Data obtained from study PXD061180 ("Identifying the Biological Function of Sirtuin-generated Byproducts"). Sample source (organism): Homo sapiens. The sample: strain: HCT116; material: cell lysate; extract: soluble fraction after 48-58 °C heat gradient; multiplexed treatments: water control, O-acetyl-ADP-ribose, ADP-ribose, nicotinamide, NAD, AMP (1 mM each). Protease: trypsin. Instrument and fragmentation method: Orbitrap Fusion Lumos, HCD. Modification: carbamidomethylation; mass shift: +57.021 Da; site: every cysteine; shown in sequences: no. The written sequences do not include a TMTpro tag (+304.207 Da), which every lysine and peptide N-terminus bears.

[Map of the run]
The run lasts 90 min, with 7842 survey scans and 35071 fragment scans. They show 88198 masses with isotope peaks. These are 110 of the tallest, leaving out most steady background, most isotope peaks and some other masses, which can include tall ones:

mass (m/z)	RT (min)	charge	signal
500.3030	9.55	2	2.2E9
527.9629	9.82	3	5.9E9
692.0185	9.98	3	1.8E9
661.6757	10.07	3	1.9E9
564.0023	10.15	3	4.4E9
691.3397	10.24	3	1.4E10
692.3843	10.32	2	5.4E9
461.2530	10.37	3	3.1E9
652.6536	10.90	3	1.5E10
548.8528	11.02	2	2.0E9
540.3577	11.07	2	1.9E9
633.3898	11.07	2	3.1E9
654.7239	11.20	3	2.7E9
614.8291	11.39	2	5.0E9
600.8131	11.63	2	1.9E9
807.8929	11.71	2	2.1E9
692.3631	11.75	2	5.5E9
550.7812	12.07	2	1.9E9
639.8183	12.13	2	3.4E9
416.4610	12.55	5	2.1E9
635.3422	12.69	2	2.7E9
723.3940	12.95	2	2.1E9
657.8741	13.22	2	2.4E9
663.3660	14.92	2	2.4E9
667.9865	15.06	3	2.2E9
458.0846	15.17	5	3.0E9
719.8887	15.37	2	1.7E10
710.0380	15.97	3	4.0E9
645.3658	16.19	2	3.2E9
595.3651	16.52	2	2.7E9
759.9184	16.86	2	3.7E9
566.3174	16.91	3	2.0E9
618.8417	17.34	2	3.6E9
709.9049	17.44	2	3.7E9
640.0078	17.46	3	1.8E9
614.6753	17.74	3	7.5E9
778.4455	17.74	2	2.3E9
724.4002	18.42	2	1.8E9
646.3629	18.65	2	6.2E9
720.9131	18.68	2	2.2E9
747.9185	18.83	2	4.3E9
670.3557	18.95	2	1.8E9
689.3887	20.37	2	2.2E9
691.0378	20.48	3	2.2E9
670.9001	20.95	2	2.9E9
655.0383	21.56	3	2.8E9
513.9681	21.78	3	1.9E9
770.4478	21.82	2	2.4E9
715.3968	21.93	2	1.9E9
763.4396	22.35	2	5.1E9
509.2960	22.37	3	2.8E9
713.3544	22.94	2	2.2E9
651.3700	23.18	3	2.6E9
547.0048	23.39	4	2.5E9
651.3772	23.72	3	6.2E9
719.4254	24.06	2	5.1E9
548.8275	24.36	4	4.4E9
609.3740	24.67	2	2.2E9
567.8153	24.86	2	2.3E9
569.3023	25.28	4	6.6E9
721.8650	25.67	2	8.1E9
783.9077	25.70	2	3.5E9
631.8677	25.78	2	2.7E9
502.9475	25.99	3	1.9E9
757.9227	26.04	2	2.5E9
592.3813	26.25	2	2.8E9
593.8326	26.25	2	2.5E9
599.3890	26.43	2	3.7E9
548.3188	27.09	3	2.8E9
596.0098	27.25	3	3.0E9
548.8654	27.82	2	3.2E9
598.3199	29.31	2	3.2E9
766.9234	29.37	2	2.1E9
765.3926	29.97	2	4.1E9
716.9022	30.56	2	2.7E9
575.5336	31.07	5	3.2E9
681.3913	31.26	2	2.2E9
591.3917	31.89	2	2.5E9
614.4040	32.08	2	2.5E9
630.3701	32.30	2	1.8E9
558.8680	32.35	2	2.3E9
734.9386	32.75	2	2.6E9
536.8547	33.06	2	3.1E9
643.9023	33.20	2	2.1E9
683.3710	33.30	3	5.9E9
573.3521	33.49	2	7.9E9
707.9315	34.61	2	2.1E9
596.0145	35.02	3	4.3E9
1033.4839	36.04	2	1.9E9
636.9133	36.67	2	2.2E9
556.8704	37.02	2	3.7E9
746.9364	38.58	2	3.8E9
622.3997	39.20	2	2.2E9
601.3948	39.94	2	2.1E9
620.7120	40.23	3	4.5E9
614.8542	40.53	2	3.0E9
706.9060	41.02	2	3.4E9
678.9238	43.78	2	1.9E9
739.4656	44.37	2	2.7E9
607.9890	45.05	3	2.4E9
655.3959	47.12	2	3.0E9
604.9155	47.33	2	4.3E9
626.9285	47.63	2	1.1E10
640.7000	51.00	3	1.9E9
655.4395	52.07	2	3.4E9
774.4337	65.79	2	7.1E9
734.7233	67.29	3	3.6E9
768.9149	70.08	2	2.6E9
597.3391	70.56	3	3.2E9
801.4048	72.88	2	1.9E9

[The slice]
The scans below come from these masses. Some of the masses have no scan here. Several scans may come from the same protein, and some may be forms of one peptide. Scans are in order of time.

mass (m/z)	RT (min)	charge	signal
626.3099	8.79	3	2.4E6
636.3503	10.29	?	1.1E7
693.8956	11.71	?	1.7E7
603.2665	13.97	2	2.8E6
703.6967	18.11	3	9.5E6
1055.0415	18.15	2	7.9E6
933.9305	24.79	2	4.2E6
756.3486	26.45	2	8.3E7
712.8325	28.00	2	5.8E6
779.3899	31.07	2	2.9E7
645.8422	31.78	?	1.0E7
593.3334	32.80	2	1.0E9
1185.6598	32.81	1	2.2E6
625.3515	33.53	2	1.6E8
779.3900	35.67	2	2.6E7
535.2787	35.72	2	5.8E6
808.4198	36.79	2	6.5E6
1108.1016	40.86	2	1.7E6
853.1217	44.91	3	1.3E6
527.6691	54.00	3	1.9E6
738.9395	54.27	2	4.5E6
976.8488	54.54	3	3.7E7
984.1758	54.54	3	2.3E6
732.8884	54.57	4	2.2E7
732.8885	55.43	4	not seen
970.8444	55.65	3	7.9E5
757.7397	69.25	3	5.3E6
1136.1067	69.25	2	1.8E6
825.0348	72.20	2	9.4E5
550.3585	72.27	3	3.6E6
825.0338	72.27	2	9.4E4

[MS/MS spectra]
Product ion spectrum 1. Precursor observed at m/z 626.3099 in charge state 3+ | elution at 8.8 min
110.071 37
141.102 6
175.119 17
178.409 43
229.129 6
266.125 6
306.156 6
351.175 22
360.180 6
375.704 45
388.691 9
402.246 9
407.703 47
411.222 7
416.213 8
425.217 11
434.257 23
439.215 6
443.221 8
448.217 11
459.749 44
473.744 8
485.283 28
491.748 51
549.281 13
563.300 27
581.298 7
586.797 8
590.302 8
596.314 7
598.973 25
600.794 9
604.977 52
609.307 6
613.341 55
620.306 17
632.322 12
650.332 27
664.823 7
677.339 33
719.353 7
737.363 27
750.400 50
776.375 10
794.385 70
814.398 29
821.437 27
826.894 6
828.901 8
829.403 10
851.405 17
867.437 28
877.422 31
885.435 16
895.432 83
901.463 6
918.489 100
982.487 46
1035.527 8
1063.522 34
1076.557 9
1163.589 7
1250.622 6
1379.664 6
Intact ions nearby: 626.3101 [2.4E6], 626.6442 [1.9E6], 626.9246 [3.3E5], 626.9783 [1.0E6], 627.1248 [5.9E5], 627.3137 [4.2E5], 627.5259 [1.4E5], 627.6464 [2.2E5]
Fragment assignments: 175.119 y1 +R; 402.246 y3 +NL; 549.281 y4 +M(+15.99); 677.339 y5 +Q; 814.398 y6 +H; 407.703 y6^2+; 885.435 y7 +A; 443.221 y7^2+; 982.487 y8 +P; 491.748 y8^2+; 434.257 b1 +E; 563.300 b2 +E; 650.332 b3 +S; 737.363 b4 +S; 794.385 b5 +G; 895.432 b6 +T; 1063.522 b8 +PA; 600.794 b9^2+ +H; 664.823 b10^2+ +Q; 485.283 y4-64; 613.341 y5-64; 750.400 y6-64; 375.704 y6-64^2+; 821.437 y7-64; 411.222 y7-64^2+; 918.489 y8-64; 459.749 y8-64^2+; 1076.557 y10-64; 1163.589 y11-64; 1250.622 y12-64; 1379.664 y13-64; 632.322 b3-18; 719.353 b4-18; 776.375 b5-18; 877.422 b6-18; 867.437 a6; 1035.527 a8; 604.977 p-64^3+; 620.306 p-18^3+; 266.125 int HQ; 306.156 int PAH; 110.071 imm. H
ID: EESSGTPAHQM(+15.99)NLR
Certainty: 0.99
Could also be: none close

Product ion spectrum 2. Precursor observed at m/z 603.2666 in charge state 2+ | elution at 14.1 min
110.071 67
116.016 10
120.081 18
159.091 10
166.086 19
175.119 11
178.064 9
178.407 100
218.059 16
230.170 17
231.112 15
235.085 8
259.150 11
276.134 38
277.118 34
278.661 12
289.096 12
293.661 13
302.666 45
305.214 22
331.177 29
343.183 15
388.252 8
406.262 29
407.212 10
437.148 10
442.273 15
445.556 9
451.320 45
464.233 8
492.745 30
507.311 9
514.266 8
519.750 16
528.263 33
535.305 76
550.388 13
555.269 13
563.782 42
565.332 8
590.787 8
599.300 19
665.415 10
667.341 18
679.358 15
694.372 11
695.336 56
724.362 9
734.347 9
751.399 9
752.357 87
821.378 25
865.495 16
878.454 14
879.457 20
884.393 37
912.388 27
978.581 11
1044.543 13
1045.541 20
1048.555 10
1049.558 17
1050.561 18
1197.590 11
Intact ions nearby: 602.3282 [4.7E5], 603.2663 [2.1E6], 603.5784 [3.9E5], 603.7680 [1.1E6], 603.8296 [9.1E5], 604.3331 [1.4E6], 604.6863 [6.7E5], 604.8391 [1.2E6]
Fragment assignments: 166.086 y1 +F; 406.262 b1 +T; 535.305 b2 +E; 695.336 b3 +C; 752.357 b4 +G; 912.388 b5 +C; 276.134 y2-18; 277.118 y2-17; 437.148 y3-17; 734.347 b4-18; 507.311 a2; 667.341 a3; 724.362 a4; 884.393 a5; 120.081 imm. F; 305.214 whole tag
ID: TECGCQF
Certainty: 0.99
Could also be: none close

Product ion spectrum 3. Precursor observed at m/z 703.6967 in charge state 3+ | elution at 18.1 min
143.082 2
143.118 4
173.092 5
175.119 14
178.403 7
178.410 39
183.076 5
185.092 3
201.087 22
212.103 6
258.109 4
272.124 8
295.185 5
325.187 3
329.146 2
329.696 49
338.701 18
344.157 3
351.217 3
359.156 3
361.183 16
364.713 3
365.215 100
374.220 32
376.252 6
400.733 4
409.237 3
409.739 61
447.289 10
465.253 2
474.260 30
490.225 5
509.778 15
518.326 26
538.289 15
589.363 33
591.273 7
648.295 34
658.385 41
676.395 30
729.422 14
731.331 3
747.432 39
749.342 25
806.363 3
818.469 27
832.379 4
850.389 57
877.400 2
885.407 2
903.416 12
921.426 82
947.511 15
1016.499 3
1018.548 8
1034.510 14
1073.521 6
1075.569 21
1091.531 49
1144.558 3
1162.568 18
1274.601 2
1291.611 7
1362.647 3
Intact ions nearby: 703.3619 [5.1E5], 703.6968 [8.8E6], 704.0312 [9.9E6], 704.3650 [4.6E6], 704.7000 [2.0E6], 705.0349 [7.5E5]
Fragment assignments: 175.119 y1 +R; 361.183 y3 +GE; 490.225 y4 +E; 591.273 y5 +T; 648.295 y6 +G; 749.342 y7 +T; 850.389 y8 +T; 921.426 y9 +A; 1034.510 y10 +I; 1091.531 y11 +G; 1162.568 y12 +A; 1291.611 y13 +E; 1362.647 y14 +A; 376.252 b1 +A; 447.289 b2 +A; 518.326 b3 +A; 589.363 b4 +A; 676.395 b5 +S; 747.432 b6 +A; 818.469 b7 +A; 947.511 b8 +E; 1018.548 b9 +A; 1075.569 b10 +G; 344.157 y3-17; 731.331 y7-18; 832.379 y8-18; 903.416 y9-18; 1016.499 y10-18; 1073.521 y11-18; 1144.558 y12-18; 658.385 b5-18; 729.422 b6-18; 143.082 int AA; 173.092 int AT; 183.076 int AE-18; 201.087 int AE; 258.109 int EAG; 272.124 int AAE; 329.146 int AEAG; 359.156 int SAAE
ID: AAAASAAEAGIATTGTEGER
Certainty: 0.99
Could also be: none close

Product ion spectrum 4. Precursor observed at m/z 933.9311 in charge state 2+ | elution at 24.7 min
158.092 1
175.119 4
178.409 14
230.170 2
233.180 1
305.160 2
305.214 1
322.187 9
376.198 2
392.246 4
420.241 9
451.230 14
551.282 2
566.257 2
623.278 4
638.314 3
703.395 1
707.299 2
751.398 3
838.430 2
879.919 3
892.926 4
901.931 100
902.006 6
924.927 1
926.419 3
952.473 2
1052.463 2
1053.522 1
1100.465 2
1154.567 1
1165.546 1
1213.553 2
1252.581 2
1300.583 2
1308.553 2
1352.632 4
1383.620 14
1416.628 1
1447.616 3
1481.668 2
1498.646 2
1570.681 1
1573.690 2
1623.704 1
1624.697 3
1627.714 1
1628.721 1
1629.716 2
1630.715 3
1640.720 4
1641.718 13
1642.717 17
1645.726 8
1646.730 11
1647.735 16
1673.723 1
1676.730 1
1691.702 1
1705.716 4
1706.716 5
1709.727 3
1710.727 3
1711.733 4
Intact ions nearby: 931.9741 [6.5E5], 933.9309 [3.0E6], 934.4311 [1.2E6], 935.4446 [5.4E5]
Fragment assignments: 175.119 y1 +R; 322.187 y2 +F; 451.230 y3 +E; 566.257 y4 +D; 1447.616 y12; 420.241 b1 +D; 551.282 b2 +M; 638.314 b3 +S; 751.398 b4 +I; 838.430 b5 +S; 952.473 b6 +N; 1053.522 b7 +T; 1154.567 b8 +T; 1416.628 b10 +M(+15.99)D; 158.092 y1-17; 305.160 y2-17; 1052.463 y9-64; 1165.546 y10-64; 1252.581 y11-64; 1383.620 y12-64; 1352.632 b10-64; 1481.668 b11-64; 392.246 a1; 901.931 p-64^2+; 924.927 p-18^2+; 305.214 whole tag
ID: DMSISNTTM(+15.99)DEFR
Certainty: 0.99
Could also be: none close

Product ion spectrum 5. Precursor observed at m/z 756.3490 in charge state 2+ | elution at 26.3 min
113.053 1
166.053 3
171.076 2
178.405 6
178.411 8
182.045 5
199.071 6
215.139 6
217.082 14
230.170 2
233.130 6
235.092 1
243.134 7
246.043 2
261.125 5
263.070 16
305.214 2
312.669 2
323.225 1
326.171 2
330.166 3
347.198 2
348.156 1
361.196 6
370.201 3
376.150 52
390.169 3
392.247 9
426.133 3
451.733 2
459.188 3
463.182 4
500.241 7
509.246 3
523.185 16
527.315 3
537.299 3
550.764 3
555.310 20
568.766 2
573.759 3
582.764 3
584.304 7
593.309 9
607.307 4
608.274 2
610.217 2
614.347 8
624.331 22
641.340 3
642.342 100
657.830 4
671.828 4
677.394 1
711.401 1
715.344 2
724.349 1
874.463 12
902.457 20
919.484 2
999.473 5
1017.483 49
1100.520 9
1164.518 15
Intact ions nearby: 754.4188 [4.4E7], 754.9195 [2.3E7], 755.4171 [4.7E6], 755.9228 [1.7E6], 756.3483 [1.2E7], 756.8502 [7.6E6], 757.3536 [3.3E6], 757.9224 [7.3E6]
Fragment assignments: 235.092 y2 +ES; 392.247 b1 +S; 555.310 b2 +Y; 642.342 b3 +S; 902.457 b5 +PY; 1017.483 b6 +D; 1164.518 b7 +M(+15.99); 217.082 y2-18; 330.166 y3-18; 537.299 b2-18; 624.331 b3-18; 999.473 b6-18; 1100.520 b7-64; 527.315 a2; 614.347 a3; 874.463 a5; 724.349 p-64^2+; 215.139 int LE-28; 233.130 int PY-28; 243.134 int LE; 261.125 int PY; 263.070 int DM(+15.99); 348.156 int YSP; 376.150 int PYD; 390.169 int M(+15.99)LE; 426.133 int YDM(+15.99); 463.182 int SPYD; 523.185 int PYDM(+15.99); 305.214 whole tag
ID: SYSPYDM(+15.99)LES
Certainty: 0.99
Could also be: none close

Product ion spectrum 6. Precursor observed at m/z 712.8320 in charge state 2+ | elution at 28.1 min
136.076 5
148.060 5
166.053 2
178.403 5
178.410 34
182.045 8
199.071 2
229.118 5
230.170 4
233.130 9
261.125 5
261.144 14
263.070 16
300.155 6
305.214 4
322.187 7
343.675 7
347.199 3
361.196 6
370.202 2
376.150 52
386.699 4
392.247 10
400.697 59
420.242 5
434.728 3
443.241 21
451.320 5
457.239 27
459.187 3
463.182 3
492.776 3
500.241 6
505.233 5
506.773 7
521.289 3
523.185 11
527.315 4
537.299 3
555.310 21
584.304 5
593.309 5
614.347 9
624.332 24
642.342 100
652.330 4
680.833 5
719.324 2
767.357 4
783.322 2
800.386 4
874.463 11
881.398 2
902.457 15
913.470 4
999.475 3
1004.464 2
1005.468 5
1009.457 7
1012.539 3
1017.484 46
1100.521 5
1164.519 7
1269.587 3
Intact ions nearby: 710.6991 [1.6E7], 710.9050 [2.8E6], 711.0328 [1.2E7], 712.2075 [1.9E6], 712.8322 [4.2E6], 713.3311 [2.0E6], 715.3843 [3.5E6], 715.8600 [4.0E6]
Against scan 5, the neutral mass is about 87.03 Da lighter. Shared peaks include scan 5's b1, b2, b3, b5, b6 and b7. Moved by the same mass: that scan's y2 to 148.060 (y1 here).
Fragment assignments: 148.060 y1 +E; 261.144 y2 +L; 783.322 y6; 392.247 b1 +S; 555.310 b2 +Y; 642.342 b3 +S; 902.457 b5 +PY; 1017.484 b6 +D; 1164.519 b7 +M(+15.99); 719.324 y6-64; 537.299 b2-18; 624.332 b3-18; 999.475 b6-18; 1100.521 b7-64; 527.315 a2; 614.347 a3; 874.463 a5; 680.833 p-64^2+; 376.150 int PYD; 463.182 int SPYD; 523.185 int PYDM(+15.99); 136.076 imm. Y; 305.214 whole tag
ID: SYSPYDM(+15.99)LE
Certainty: 0.99
Could also be: none close

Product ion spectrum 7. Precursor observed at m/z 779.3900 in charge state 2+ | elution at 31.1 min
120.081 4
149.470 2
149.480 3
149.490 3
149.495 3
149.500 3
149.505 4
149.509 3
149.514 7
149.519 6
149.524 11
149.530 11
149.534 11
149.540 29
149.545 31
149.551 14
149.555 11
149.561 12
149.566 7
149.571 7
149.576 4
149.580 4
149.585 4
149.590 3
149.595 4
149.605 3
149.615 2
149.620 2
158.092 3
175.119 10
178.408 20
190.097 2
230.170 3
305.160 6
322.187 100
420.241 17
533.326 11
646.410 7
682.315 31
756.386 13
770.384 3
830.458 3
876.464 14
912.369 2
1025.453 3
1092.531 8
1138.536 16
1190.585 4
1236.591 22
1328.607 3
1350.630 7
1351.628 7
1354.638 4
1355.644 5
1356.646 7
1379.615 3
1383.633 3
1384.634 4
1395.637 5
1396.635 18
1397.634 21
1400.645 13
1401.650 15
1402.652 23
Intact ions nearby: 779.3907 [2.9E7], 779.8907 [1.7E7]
Fragment assignments: 175.119 y1 +R; 322.187 y2 +F; 682.315 y6; 912.369 y8 +S(+27.99)D; 1025.453 y9 +I; 1138.536 y10 +I; 420.241 b1 +D; 533.326 b2 +I; 646.410 b3 +I; 876.464 b5 +S(+27.99)D; 1236.591 b9; 158.092 y1-17; 305.160 y2-17; 770.384 p-18^2+; 120.081 imm. F
ID: DIIS(+27.99)DTSGDFR
Certainty: 0.85
Could also be: other, 0.15

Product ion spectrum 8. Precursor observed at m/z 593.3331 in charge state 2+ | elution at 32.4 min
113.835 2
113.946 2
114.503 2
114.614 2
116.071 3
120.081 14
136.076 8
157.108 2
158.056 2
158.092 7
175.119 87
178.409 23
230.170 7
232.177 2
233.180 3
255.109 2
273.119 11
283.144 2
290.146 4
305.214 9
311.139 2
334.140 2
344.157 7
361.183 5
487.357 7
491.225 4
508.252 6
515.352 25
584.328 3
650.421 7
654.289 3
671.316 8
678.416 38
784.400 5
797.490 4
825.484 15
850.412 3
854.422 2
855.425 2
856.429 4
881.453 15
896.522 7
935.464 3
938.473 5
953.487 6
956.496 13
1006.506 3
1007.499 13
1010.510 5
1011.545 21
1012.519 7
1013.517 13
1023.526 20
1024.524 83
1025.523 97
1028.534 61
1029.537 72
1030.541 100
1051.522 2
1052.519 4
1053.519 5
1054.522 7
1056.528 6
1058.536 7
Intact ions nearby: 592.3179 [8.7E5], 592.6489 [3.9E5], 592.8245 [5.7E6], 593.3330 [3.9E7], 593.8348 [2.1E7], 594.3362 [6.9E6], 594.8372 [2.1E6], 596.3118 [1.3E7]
Fragment assignments: 175.119 y1 +R; 290.146 y2 +D; 361.183 y3 +A; 508.252 y4 +F; 671.316 y5 +Y; 784.400 y6 +L; 515.352 b2 +PL; 678.416 b3 +Y; 825.484 b4 +F; 896.522 b5 +A; 1011.545 b6 +D; 157.108 y1-18; 158.092 y1-17; 273.119 y2-17; 344.157 y3-17; 491.225 y4-17; 654.289 y5-17; 487.357 a2; 650.421 a3; 797.490 a4; 584.328 p-18^2+; 334.140 int FAD; 120.081 imm. F; 136.076 imm. Y; 305.214 whole tag
ID: PLYFADR
Certainty: 0.99
Could also be: none close

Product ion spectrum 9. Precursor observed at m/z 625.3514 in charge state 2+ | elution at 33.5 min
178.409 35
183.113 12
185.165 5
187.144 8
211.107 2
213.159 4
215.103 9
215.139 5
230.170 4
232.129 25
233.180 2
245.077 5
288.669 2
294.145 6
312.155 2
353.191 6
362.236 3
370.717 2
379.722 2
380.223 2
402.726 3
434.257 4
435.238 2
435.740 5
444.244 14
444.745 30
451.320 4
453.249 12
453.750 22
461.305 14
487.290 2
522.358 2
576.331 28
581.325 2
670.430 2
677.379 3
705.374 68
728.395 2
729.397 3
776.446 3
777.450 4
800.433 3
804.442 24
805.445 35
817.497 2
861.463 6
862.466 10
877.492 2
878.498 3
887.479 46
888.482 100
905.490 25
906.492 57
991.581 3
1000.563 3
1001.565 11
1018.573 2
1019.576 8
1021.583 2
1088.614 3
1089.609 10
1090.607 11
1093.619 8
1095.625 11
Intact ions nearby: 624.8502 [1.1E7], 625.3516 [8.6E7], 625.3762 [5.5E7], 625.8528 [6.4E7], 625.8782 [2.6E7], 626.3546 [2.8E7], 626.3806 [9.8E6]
Fragment assignments: 232.129 y2 +VN; 362.236 b1 +G; 461.305 b2 +V; 576.331 b3 +D; 705.374 b4 +E; 804.442 b5 +V; 905.490 b6 +T; 1018.573 b7 +I; 215.103 y2-17; 887.479 b6-18; 1000.563 b7-18; 677.379 a4; 776.446 a5; 877.492 a6; 185.165 int IV-28; 187.144 int TI-28; 213.159 int IV; 215.139 int TI; 245.077 int DE
ID: GVDEVTIVN
Certainty: 0.99
Could also be: none close

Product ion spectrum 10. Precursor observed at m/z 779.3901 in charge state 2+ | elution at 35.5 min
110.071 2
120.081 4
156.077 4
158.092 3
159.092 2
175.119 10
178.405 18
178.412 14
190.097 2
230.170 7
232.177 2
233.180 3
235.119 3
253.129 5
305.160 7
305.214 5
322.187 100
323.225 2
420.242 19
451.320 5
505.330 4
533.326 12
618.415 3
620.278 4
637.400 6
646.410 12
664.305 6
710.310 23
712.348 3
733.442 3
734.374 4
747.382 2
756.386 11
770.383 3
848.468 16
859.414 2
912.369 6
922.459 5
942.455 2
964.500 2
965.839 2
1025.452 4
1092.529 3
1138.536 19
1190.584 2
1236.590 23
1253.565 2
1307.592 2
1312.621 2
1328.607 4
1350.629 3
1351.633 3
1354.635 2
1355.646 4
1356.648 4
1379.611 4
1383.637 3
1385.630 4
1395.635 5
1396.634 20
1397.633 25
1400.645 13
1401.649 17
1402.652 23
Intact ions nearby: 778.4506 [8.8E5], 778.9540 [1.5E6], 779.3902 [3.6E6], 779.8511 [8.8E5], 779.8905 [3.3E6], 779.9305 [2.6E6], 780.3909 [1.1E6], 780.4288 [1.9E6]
Same precursor as scan 7, but 4 min later. A modification may sit on another residue here, which would move the fragments between the two sites. The peaks in common include that scan's b2, b3, b9, y1, y2, y8, y9 and y10.
Fragment assignments: 175.119 y1 +R; 322.187 y2 +F; 710.310 y6; 912.369 y8 +SD; 1025.452 y9 +I; 1138.536 y10 +I; 420.242 b1 +D; 533.326 b2 +I; 646.410 b3 +I; 733.442 b4 +S; 848.468 b5 +D; 1236.590 b9; 158.092 y1-17; 305.160 y2-17; 505.330 a2; 618.415 a3; 770.383 p-18^2+; 120.081 imm. F; 305.214 whole tag
ID: DIISDTS(+27.99)GDFR
Certainty: 0.55
Could also be: DIISDT(+27.99)SGDFR, 0.30; other, 0.15
Localization is not certain.

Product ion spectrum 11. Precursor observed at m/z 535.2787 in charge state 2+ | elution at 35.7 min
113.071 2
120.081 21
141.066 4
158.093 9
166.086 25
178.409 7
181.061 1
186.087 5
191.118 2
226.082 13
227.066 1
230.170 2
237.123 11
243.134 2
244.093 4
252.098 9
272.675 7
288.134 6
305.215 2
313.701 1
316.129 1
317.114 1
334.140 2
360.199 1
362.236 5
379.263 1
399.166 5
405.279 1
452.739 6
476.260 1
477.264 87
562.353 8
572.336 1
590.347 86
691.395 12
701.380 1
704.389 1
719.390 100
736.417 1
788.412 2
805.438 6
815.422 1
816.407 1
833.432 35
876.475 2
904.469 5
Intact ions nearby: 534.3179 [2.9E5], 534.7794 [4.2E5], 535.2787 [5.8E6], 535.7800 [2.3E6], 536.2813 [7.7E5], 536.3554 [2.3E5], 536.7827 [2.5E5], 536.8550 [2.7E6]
Fragment assignments: 166.086 y1 +F; 237.123 y2 +A; 362.236 b1 +G; 477.264 b2 +D; 590.347 b3 +L; 719.390 b4 +E; 833.432 b5 +N; 904.469 b6 +A; 334.140 y3-17; 572.336 b3-18; 701.380 b4-18; 815.422 b5-18; 816.407 b5-17; 562.353 a3; 691.395 a4; 805.438 a5; 876.475 a6; 158.093 int NA-28; 186.087 int NA; 226.082 int EN-18; 243.134 int LE; 244.093 int EN; 120.081 imm. F; 305.215 whole tag
ID: GDLENAF
Certainty: 0.99
Could also be: none close

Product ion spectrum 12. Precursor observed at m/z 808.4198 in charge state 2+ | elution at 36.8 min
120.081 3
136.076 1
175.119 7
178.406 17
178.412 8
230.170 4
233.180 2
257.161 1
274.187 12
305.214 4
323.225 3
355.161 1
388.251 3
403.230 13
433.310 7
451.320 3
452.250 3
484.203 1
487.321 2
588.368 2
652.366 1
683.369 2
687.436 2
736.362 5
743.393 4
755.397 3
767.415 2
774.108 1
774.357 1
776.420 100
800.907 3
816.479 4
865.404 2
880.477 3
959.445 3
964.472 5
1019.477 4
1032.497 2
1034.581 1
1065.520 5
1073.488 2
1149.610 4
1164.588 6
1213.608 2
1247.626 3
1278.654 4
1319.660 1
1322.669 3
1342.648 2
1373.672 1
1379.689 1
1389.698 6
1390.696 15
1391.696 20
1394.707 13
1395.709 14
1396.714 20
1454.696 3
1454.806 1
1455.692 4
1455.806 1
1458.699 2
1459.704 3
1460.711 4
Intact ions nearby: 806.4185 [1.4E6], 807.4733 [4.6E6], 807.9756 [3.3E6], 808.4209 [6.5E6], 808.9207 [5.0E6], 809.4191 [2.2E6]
Fragment assignments: 175.119 y1 +R; 274.187 y2 +V; 403.230 y3 +E; 736.362 y6 +FAD; 865.404 y7 +E; 964.472 y8 +V; 1065.520 y9 +T; 1164.588 y10 +V; 452.250 b1 +M(+15.99); 652.366 b3 +VT; 880.477 b5 +VE; 1213.608 b8 +FAD; 1342.648 b9 +E; 257.161 y2-17; 487.321 b2-64; 588.368 b3-64; 687.436 b4-64; 816.479 b5-64; 1034.581 b7-64; 1149.610 b8-64; 1278.654 b9-64; 776.420 p-64^2+; 120.081 imm. F; 305.214 whole tag
ID: M(+15.99)VTVEFADEVR
Certainty: 0.99
Could also be: none close

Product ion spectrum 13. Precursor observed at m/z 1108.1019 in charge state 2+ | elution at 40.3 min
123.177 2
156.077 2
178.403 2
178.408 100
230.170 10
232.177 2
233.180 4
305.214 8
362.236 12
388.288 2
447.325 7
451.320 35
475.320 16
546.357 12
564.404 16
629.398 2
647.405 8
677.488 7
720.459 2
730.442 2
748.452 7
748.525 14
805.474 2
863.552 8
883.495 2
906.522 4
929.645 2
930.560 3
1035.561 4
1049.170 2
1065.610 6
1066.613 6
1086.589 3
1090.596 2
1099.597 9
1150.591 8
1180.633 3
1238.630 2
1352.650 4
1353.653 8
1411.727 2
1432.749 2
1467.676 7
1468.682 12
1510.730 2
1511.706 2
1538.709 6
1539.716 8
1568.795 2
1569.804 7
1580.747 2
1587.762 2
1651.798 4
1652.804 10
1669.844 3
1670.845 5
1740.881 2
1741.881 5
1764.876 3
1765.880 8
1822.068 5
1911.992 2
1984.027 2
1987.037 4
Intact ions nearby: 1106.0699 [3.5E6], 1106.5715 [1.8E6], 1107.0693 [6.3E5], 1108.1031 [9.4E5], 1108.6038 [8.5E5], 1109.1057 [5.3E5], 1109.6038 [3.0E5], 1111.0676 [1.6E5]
Fragment assignments: 451.320 y1 +K; 564.404 y2 +L; 677.488 y3 +L; 748.525 y4 +A; 863.552 y5 +D; 1065.610 y7 +SD; 1180.633 y8 +D; 1568.795 y12; 1669.844 y13 +T; 1740.881 y14 +A; 362.236 b1 +G; 475.320 b2 +I; 546.357 b3 +A; 647.405 b4 +T; 748.452 b5 +T; 805.474 b6 +G; 906.522 b7 +T; 1035.561 b8 +E; 1150.591 b9 +D; 1352.650 b11 +SD; 1467.676 b12 +D; 1538.709 b13 +A; 1651.798 b14 +L; 1764.876 b15 +L; 1652.804 y13-17; 629.398 b4-18; 730.442 b5-18; 447.325 a2; 720.459 a5; 1099.597 p-17^2+; 305.214 whole tag; 1066.613 y7 M+1; 1539.716 b13 M+1; 1670.845 y13 M+1
ID: GIATTGTEDSDDALLK
Certainty: 0.99
Could also be: none close

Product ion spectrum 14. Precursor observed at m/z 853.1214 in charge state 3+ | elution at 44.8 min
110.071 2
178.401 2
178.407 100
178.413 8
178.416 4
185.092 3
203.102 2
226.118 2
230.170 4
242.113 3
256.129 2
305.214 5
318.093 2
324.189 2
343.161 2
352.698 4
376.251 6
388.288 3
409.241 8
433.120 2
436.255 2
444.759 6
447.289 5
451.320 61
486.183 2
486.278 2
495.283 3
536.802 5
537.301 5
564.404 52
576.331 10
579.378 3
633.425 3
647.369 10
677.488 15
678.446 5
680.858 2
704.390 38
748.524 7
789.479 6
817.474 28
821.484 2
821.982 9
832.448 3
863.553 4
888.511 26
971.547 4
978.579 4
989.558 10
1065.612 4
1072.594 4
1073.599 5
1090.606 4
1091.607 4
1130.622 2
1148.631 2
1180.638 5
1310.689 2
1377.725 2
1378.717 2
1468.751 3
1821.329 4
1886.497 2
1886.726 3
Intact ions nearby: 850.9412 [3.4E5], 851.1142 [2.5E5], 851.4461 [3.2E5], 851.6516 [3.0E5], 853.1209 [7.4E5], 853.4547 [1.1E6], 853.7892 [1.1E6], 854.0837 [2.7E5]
Relative to scan 13, the neutral mass is about 342.15 Da heavier. Recurring here: that scan's y1, y2, y3, y4, y5, y7 and y8. Shifted by that mass: scan 13's b1 to 704.390 (b5 here), b2 to 817.474 (b6 here), b3 to 888.511 (b7 here), b4 to 989.558 (b8 here), b5 to 1090.606 (b9 here).
Fragment assignments: 451.320 y1 +K; 564.404 y2 +L; 677.488 y3 +L; 748.524 y4 +A; 863.553 y5 +D; 978.579 y6 +D; 1065.612 y7 +S; 1180.638 y8 +D; 376.251 b1 +A; 447.289 b2 +A; 576.331 b3 +E; 647.369 b4 +A; 704.390 b5 +G; 817.474 b6 +I; 888.511 b7 +A; 989.558 b8 +T; 1090.606 b9 +T; 1377.725 b12 +GTE; 971.547 b8-18; 1072.594 b9-18; 789.479 a6; 185.092 int TT-18; 203.102 int TT; 318.093 int DSD; 433.120 int DSDD; 305.214 whole tag; 1073.599 b9-18 M+1; 1091.607 b9 M+1; 1378.717 b12 M+1
ID: AAEAGIATTGTEDSDDALLK
Certainty: 0.99
Could also be: none close

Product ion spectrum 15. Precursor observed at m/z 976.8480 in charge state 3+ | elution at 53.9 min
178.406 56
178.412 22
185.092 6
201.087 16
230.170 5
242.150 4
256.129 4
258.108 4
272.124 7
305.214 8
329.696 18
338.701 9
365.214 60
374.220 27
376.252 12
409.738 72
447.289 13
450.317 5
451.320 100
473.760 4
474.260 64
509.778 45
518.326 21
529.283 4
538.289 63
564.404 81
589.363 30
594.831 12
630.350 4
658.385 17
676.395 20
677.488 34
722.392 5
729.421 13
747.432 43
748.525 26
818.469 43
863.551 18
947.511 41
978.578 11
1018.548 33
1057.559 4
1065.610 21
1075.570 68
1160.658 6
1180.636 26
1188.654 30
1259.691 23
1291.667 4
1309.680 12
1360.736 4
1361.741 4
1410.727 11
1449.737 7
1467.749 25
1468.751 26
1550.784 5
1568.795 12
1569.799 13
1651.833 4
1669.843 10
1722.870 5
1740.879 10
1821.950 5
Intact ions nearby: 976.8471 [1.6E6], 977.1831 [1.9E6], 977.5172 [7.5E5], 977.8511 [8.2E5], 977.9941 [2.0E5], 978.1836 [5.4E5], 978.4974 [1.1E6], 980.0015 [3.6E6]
Against scan 14, the neutral mass is about 371.18 Da heavier. Shared peaks include scan 14's y1, y2, y3, y4, y5, y6, y7 and y8. Shifted by that mass: scan 14's b3 to 947.511 (b8 here), b4 to 1018.548 (b9 here), b5 to 1075.570 (b10 here), b6 to 1188.654 (b11 here), b7 to 1259.691 (b12 here).
Fragment assignments: 451.320 y1 +K; 564.404 y2 +L; 677.488 y3 +L; 748.525 y4 +A; 863.551 y5 +D; 978.578 y6 +D; 1065.610 y7 +S; 1180.636 y8 +D; 1309.680 y9 +E; 1410.727 y10 +T; 1467.749 y11 +G; 1568.795 y12 +T; 1669.843 y13 +T; 1740.879 y14 +A; 376.252 b1 +A; 447.289 b2 +A; 518.326 b3 +A; 589.363 b4 +A; 676.395 b5 +S; 747.432 b6 +A; 818.469 b7 +A; 947.511 b8 +E; 1018.548 b9 +A; 1075.570 b10 +G; 1188.654 b11 +I; 1259.691 b12 +A; 1360.736 b13 +T; 1291.667 y9-18; 1449.737 y11-18; 1550.784 y12-18; 1651.833 y13-18; 1722.870 y14-18; 658.385 b5-18; 729.421 b6-18; 1057.559 b10-18; 1160.658 a11; 201.087 int AE; 242.150 int AGI; 258.108 int EAG; 272.124 int AAE; 305.214 whole tag; 1361.741 b13 M+1; 1468.751 y11 M+1; 1569.799 y12 M+1
ID: AAAASAAEAGIATTGTEDSDDALLK
Certainty: 0.99
Could also be: none close

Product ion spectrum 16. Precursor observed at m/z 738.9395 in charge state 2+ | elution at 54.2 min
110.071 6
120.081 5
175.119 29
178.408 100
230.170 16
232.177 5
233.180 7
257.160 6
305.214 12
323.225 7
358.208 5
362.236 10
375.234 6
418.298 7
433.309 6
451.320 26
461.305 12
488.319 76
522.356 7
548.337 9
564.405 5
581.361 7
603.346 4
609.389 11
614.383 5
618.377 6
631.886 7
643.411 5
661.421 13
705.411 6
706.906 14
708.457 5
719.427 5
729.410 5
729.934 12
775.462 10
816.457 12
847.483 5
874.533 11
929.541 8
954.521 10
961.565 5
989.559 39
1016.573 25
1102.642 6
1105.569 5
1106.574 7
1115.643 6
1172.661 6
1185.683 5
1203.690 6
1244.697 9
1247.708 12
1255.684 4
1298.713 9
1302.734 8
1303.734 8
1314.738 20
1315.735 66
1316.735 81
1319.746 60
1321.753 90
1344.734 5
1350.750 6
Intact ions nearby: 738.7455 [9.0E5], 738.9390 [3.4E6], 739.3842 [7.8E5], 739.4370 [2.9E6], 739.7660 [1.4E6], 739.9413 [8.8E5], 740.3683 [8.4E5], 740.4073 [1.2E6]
Fragment assignments: 175.119 y1 +R; 375.234 y3 +TV; 488.319 y4 +L; 603.346 y5 +D; 816.457 y8 +GGV; 929.541 y9 +L; 1016.573 y10 +S; 1115.643 y11 +V; 362.236 b1 +G; 461.305 b2 +V; 548.337 b3 +S; 661.421 b4 +L; 775.462 b6 +GG; 874.533 b7 +V; 989.559 b8 +D; 1102.642 b9 +L; 1203.690 b10 +T; 257.160 y2-17; 358.208 y3-17; 643.411 b4-18; 1185.683 b10-18; 433.309 a2; 961.565 a8; 729.934 p-18^2+; 305.214 whole tag
ID: GVSLGGVDLTVR
Certainty: 0.99
Could also be: none close

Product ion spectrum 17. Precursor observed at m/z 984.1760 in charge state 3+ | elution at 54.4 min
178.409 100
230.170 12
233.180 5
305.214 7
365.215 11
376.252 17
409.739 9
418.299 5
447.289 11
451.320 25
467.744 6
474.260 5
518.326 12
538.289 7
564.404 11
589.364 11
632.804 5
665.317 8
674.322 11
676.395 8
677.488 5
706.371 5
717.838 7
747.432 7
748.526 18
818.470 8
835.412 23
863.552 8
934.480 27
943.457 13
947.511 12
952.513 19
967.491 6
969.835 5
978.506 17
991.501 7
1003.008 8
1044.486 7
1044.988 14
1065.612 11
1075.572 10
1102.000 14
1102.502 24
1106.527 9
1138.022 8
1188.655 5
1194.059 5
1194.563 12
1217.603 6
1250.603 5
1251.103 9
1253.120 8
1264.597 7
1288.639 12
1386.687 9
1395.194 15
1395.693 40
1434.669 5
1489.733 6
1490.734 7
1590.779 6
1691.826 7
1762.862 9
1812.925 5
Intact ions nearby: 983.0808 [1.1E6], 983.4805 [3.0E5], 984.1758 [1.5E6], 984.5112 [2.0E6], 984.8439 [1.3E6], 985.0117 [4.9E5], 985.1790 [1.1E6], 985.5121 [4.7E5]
Against scan 15, the neutral mass is about 21.98 Da heavier. The peaks in common include scan 15's b10, b11, y1, y2, y3, y4, y5 and y7. Moved by the same mass: that scan's y11 to 1489.733, y12 to 1590.779, y13 to 1691.826, y14 to 1762.862.
Fragment assignments: 451.320 y1 +K; 564.404 y2 +L; 677.488 y3 +L; 748.526 y4 +A; 863.552 y5 +D; 1065.612 y7 +SD; 1489.733 y11; 1590.779 y12 +T; 1691.826 y13 +T; 1762.862 y14 +A; 835.412 y23^3+; 376.252 b1 +A; 447.289 b2 +A; 518.326 b3 +A; 589.364 b4 +A; 676.395 b5 +S; 747.432 b6 +A; 818.470 b7 +A; 947.511 b8 +E; 1075.572 b10 +AG; 1188.655 b11 +I; 978.506 p-17^3+; 305.214 whole tag; 1490.734 y11 M+1
ID: AAAASAAEAGIATTGTEDSDDALLK and a sodium ion in place of a proton (+21.982 Da), position not fixed by the fragments
Certainty: 0.90
Could also be: none close

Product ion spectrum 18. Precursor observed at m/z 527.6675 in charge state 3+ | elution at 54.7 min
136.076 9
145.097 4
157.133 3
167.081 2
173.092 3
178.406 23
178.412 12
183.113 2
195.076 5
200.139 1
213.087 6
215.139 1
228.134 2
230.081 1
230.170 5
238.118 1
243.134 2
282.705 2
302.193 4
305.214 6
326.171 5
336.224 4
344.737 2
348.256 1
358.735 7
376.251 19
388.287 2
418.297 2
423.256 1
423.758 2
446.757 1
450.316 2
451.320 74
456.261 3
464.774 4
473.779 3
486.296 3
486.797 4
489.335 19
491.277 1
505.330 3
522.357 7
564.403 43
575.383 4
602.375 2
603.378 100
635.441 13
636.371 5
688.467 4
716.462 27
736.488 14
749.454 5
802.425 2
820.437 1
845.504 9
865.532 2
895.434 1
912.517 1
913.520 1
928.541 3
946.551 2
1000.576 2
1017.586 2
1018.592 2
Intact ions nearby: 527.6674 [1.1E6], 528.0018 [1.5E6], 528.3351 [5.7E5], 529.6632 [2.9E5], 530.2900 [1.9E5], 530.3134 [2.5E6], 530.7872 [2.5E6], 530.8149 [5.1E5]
Fragment assignments: 451.320 y1 +K; 564.403 y2 +I; 282.705 y2^2+; 635.441 y3 +A; 736.488 y4 +T; 865.532 y5 +E; 376.251 b1 +A; 489.335 b2 +L; 603.378 b3 +N; 716.462 b4 +I; 845.504 b5 +E; 946.551 b6 +T; 1017.586 b7 +A; 928.541 b6-18; 348.256 a1; 575.383 a3; 688.467 a4; 145.097 int TA-28; 173.092 int TA; 200.139 int LN-28; 215.139 int IE-28; 228.134 int LN; 243.134 int IE; 305.214 whole tag
ID: ALNIETAIK
Certainty: 0.99
Could also be: none close

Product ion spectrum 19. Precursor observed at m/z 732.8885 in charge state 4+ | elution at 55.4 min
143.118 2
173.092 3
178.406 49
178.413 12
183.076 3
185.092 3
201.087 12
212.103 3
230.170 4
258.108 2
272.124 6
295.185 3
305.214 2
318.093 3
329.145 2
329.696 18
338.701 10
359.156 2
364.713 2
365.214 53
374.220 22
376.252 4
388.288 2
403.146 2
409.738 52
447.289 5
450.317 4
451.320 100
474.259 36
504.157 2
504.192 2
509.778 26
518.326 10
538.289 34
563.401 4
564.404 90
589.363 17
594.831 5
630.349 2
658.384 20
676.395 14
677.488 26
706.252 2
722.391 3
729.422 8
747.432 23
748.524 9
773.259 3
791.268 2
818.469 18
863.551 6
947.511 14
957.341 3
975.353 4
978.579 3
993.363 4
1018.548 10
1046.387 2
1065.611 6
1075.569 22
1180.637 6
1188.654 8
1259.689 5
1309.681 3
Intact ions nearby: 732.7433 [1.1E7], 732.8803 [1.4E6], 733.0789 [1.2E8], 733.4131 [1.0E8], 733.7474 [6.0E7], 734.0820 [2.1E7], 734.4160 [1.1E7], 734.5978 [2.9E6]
The same neutral mass as scan 15, in a different charge state, but 2 min later. Shared peaks include that scan's y2, y3, y4, y5, y6, y7, y8 and y9.
Fragment assignments: 451.320 y1 +K; 564.404 y2 +L; 677.488 y3 +L; 748.524 y4 +A; 863.551 y5 +D; 978.579 y6 +D; 1065.611 y7 +S; 1180.637 y8 +D; 1309.681 y9 +E; 376.252 b1 +A; 447.289 b2 +A; 518.326 b3 +A; 589.363 b4 +A; 676.395 b5 +S; 747.432 b6 +A; 818.469 b7 +A; 947.511 b8 +E; 1018.548 b9 +A; 1075.569 b10 +G; 1188.654 b11 +I; 1259.689 b12 +A; 658.384 b5-18; 729.422 b6-18; 173.092 int AT; 183.076 int AE-18; 201.087 int AE; 258.108 int EAG; 272.124 int AAE; 318.093 int DSD; 329.145 int AEAG; 359.156 int SAAE; 403.146 int GTED; 305.214 whole tag
ID: AAAASAAEAGIATTGTEDSDDALLK
Certainty: 0.99
Could also be: none close

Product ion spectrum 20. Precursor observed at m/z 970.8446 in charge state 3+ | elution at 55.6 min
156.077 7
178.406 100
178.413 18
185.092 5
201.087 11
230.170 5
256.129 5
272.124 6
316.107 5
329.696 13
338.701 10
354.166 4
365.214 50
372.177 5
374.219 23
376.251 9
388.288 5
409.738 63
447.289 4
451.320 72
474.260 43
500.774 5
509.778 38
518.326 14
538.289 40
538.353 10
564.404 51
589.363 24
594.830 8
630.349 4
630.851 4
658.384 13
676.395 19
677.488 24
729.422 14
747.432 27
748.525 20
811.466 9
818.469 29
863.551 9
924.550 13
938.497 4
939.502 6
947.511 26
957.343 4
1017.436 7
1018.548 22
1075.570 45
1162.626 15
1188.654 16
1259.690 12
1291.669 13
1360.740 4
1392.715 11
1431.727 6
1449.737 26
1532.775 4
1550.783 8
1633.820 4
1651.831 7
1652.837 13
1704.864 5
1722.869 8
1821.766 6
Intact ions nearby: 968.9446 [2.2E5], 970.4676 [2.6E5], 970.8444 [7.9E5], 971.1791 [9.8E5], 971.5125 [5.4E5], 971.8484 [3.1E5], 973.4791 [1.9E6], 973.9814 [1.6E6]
Fragment assignments: 451.320 y1 +K; 564.404 y2 +L; 677.488 y3 +L; 748.525 y4 +A; 863.551 y5 +D; 1162.626 y8 +D(-18.01)SD; 1291.669 y9 +E; 1392.715 y10 +T; 1449.737 y11 +G; 1550.783 y12 +T; 1651.831 y13 +T; 1722.869 y14 +A; 376.251 b1 +A; 447.289 b2 +A; 518.326 b3 +A; 589.363 b4 +A; 676.395 b5 +S; 747.432 b6 +A; 818.469 b7 +A; 947.511 b8 +E; 1018.548 b9 +A; 1075.570 b10 +G; 1188.654 b11 +I; 1259.690 b12 +A; 1360.740 b13 +T; 1431.727 y11-18; 1532.775 y12-18; 1633.820 y13-18; 1704.864 y14-18; 658.384 b5-18; 729.422 b6-18; 201.087 int AE; 272.124 int AAE; 1652.837 y13 M+1
ID: AAAASAAEAGIATTGTED(-18.01)SDDALLK
Certainty: 0.35
Could also be: AAAASAAEAGIATTGTEDSD(-18.01)DALLK, 0.35; AAAASAAEAGIATTGTEDS(-18.01)DDALLK, 0.20; other, 0.10
Localization is not certain.

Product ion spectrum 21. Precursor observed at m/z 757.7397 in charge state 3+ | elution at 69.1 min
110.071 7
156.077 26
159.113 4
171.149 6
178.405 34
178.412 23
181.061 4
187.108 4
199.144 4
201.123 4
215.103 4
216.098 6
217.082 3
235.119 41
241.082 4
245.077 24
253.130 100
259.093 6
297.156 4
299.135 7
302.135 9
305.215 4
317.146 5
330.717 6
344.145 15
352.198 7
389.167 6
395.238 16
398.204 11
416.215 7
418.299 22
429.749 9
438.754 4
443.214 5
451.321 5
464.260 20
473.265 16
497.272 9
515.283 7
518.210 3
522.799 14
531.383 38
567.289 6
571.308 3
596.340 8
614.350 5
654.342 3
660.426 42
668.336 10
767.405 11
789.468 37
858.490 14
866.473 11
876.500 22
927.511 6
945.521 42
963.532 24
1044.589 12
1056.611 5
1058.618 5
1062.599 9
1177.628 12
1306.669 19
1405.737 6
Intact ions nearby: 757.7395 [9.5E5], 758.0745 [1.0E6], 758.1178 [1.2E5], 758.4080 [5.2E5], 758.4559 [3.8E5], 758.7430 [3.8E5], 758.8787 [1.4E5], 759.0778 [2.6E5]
Fragment assignments: 156.077 y1 +H; 253.130 y2 +P; 352.198 y3 +V; 567.289 y5 +NT; 668.336 y6 +T; 767.405 y7 +V; 866.473 y8 +V; 418.299 b1 +L; 531.383 b2 +I; 660.426 b3 +E; 789.468 b4 +E; 876.500 b5 +S; 963.532 b6 +S; 1062.599 b7 +V; 1177.628 b8 +D; 1306.669 b9 +E; 1405.737 b10 +V; 235.119 y2-18; 858.490 b5-18; 945.521 b6-18; 1044.589 b7-18; 159.113 int SV-28; 171.149 int VV-28; 187.108 int SV; 199.144 int VV; 201.123 int VT; 215.103 int VD; 216.098 int TN; 217.082 int ES; 241.082 int EE-18; 245.077 int DE; 259.093 int EE; 299.135 int TNT-18; 302.135 int SVD; 317.146 int TNT; 344.145 int VDE; 389.167 int SSVD; 416.215 int VTNT; 443.214 int VDEV; 110.071 imm. H; 305.215 whole tag
ID: LIEESSVDEVVVTNTVPH
Certainty: 0.99
Could also be: none close

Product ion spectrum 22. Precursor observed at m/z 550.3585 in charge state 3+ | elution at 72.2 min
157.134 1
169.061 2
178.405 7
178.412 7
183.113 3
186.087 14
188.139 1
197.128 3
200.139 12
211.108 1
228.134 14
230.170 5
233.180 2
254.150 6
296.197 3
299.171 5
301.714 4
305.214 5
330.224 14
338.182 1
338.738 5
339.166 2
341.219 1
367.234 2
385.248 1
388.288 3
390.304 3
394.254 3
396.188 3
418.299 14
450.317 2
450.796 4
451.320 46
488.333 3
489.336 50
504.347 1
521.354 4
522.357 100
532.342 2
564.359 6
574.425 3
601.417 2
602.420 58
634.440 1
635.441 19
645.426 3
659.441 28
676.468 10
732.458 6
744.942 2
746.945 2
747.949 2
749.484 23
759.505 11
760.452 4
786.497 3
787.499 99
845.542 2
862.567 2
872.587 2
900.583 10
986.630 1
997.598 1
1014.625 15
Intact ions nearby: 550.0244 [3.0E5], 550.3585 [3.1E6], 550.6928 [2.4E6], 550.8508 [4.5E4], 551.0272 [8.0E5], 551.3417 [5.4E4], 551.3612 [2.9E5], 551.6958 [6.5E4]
Fragment assignments: 451.320 y1 +K; 522.357 y2 +A; 635.441 y3 +I; 749.484 y4 +N; 862.567 y5 +I; 418.299 b1 +L; 489.336 b2 +A; 602.420 b3 +L; 659.441 b4 +G; 787.499 b5 +Q; 900.583 b6 +I; 1014.625 b7 +N; 504.347 y2-18; 732.458 y4-17; 845.542 y5-17; 997.598 b7-17; 390.304 a1; 574.425 a3; 759.505 a5; 872.587 a6; 986.630 a7; 186.087 int GQ; 200.139 int IN-28; 228.134 int IN; 299.171 int LGQ; 341.219 int INI; 305.214 whole tag
ID: LALGQINIAK
Certainty: 0.99
Could also be: none close

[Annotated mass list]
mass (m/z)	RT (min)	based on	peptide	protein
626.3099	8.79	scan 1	EESSGTPAHQM(+15.99)NLR	FERMT2
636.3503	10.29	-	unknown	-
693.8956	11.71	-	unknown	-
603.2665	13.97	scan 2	TECGCQF	CUL3
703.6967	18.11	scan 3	AAAASAAEAGIATTGTEGER	a variant or close relative of PSMD4
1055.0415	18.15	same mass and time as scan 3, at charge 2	AAAASAAEAGIATTGTEGER	a variant or close relative of PSMD4
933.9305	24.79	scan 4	DMSISNTTM(+15.99)DEFR	CUL3
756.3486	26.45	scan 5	SYSPYDM(+15.99)LES	ANXA2 (or a close relative)
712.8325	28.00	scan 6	SYSPYDM(+15.99)LE	ANXA2 (or a close relative)
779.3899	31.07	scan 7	DIIS(+27.99)DTSGDFR	ANXA2 (or a close relative)
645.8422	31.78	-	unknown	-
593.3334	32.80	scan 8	PLYFADR	ANXA2
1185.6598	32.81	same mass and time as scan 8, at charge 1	PLYFADR	ANXA2
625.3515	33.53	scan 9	GVDEVTIVN	ANXA2 (or a close relative)
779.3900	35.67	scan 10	DIISDTS(+27.99)GDFR (site uncertain)	ANXA2 (or a close relative)
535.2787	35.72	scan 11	GDLENAF	ANXA2 (or a close relative)
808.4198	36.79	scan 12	M(+15.99)VTVEFADEVR	FERMT2
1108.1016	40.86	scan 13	GIATTGTEDSDDALLK	PSMD4 (or a close relative)
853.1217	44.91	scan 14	AAEAGIATTGTEDSDDALLK	PSMD4 (or a close relative)
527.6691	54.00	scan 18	ALNIETAIK	ANXA2 (or a close relative)
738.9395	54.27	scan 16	GVSLGGVDLTVR	CUL3
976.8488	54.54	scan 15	AAAASAAEAGIATTGTEDSDDALLK	PSMD4 (or a close relative)
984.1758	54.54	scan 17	AAAASAAEAGIATTGTEDSDDALLK with a sodium ion in place of a proton (+21.982 Da); the site is not settled	PSMD4 (or a close relative)
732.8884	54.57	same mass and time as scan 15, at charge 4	AAAASAAEAGIATTGTEDSDDALLK	PSMD4 (or a close relative)
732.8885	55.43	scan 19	AAAASAAEAGIATTGTEDSDDALLK	PSMD4 (or a close relative)
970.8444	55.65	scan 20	AAAASAAEAGIATTGTED(-18.01)SDDALLK (site uncertain)	PSMD4 (or a close relative)
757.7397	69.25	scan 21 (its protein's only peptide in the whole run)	LIEESSVDEVVVTNTVPH	PRPSAP1 (rests on one peptide)
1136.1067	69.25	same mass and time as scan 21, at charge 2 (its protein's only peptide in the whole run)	LIEESSVDEVVVTNTVPH	PRPSAP1 (rests on one peptide)
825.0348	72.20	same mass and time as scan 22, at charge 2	LALGQINIAK	GTPBP4
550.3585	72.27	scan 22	LALGQINIAK	GTPBP4
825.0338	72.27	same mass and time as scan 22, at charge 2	LALGQINIAK	GTPBP4

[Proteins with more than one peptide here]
- Scans 1 and 12: 2 peptides of Fermitin family homolog 2 (FERMT2, Q96AC1). These scans cover residues 411-424 and 623-633 of its 680 residues.
- Scans 2, 4 and 16: 3 peptides of Cullin-3 (CUL3, Q13618). These scans cover residues 460-466, 476-488 and 495-506 of its 768 residues.
- Scans 3, 13, 14, 15, 17, 19 and 20: 4 peptides of 26S proteasome non-ATPase regulatory subunit 4 (PSMD4, P55036) or of its close relatives.
- Scans 5, 6, 7, 8, 9, 10, 11 and 18: 7 peptides of Annexin A2 (ANXA2, P07355). These scans cover residues 39-47, 50-58, 158-168, 234-243, 250-256 and 267-273 of its 339 residues. 6 of the peptides could also come from a close relative.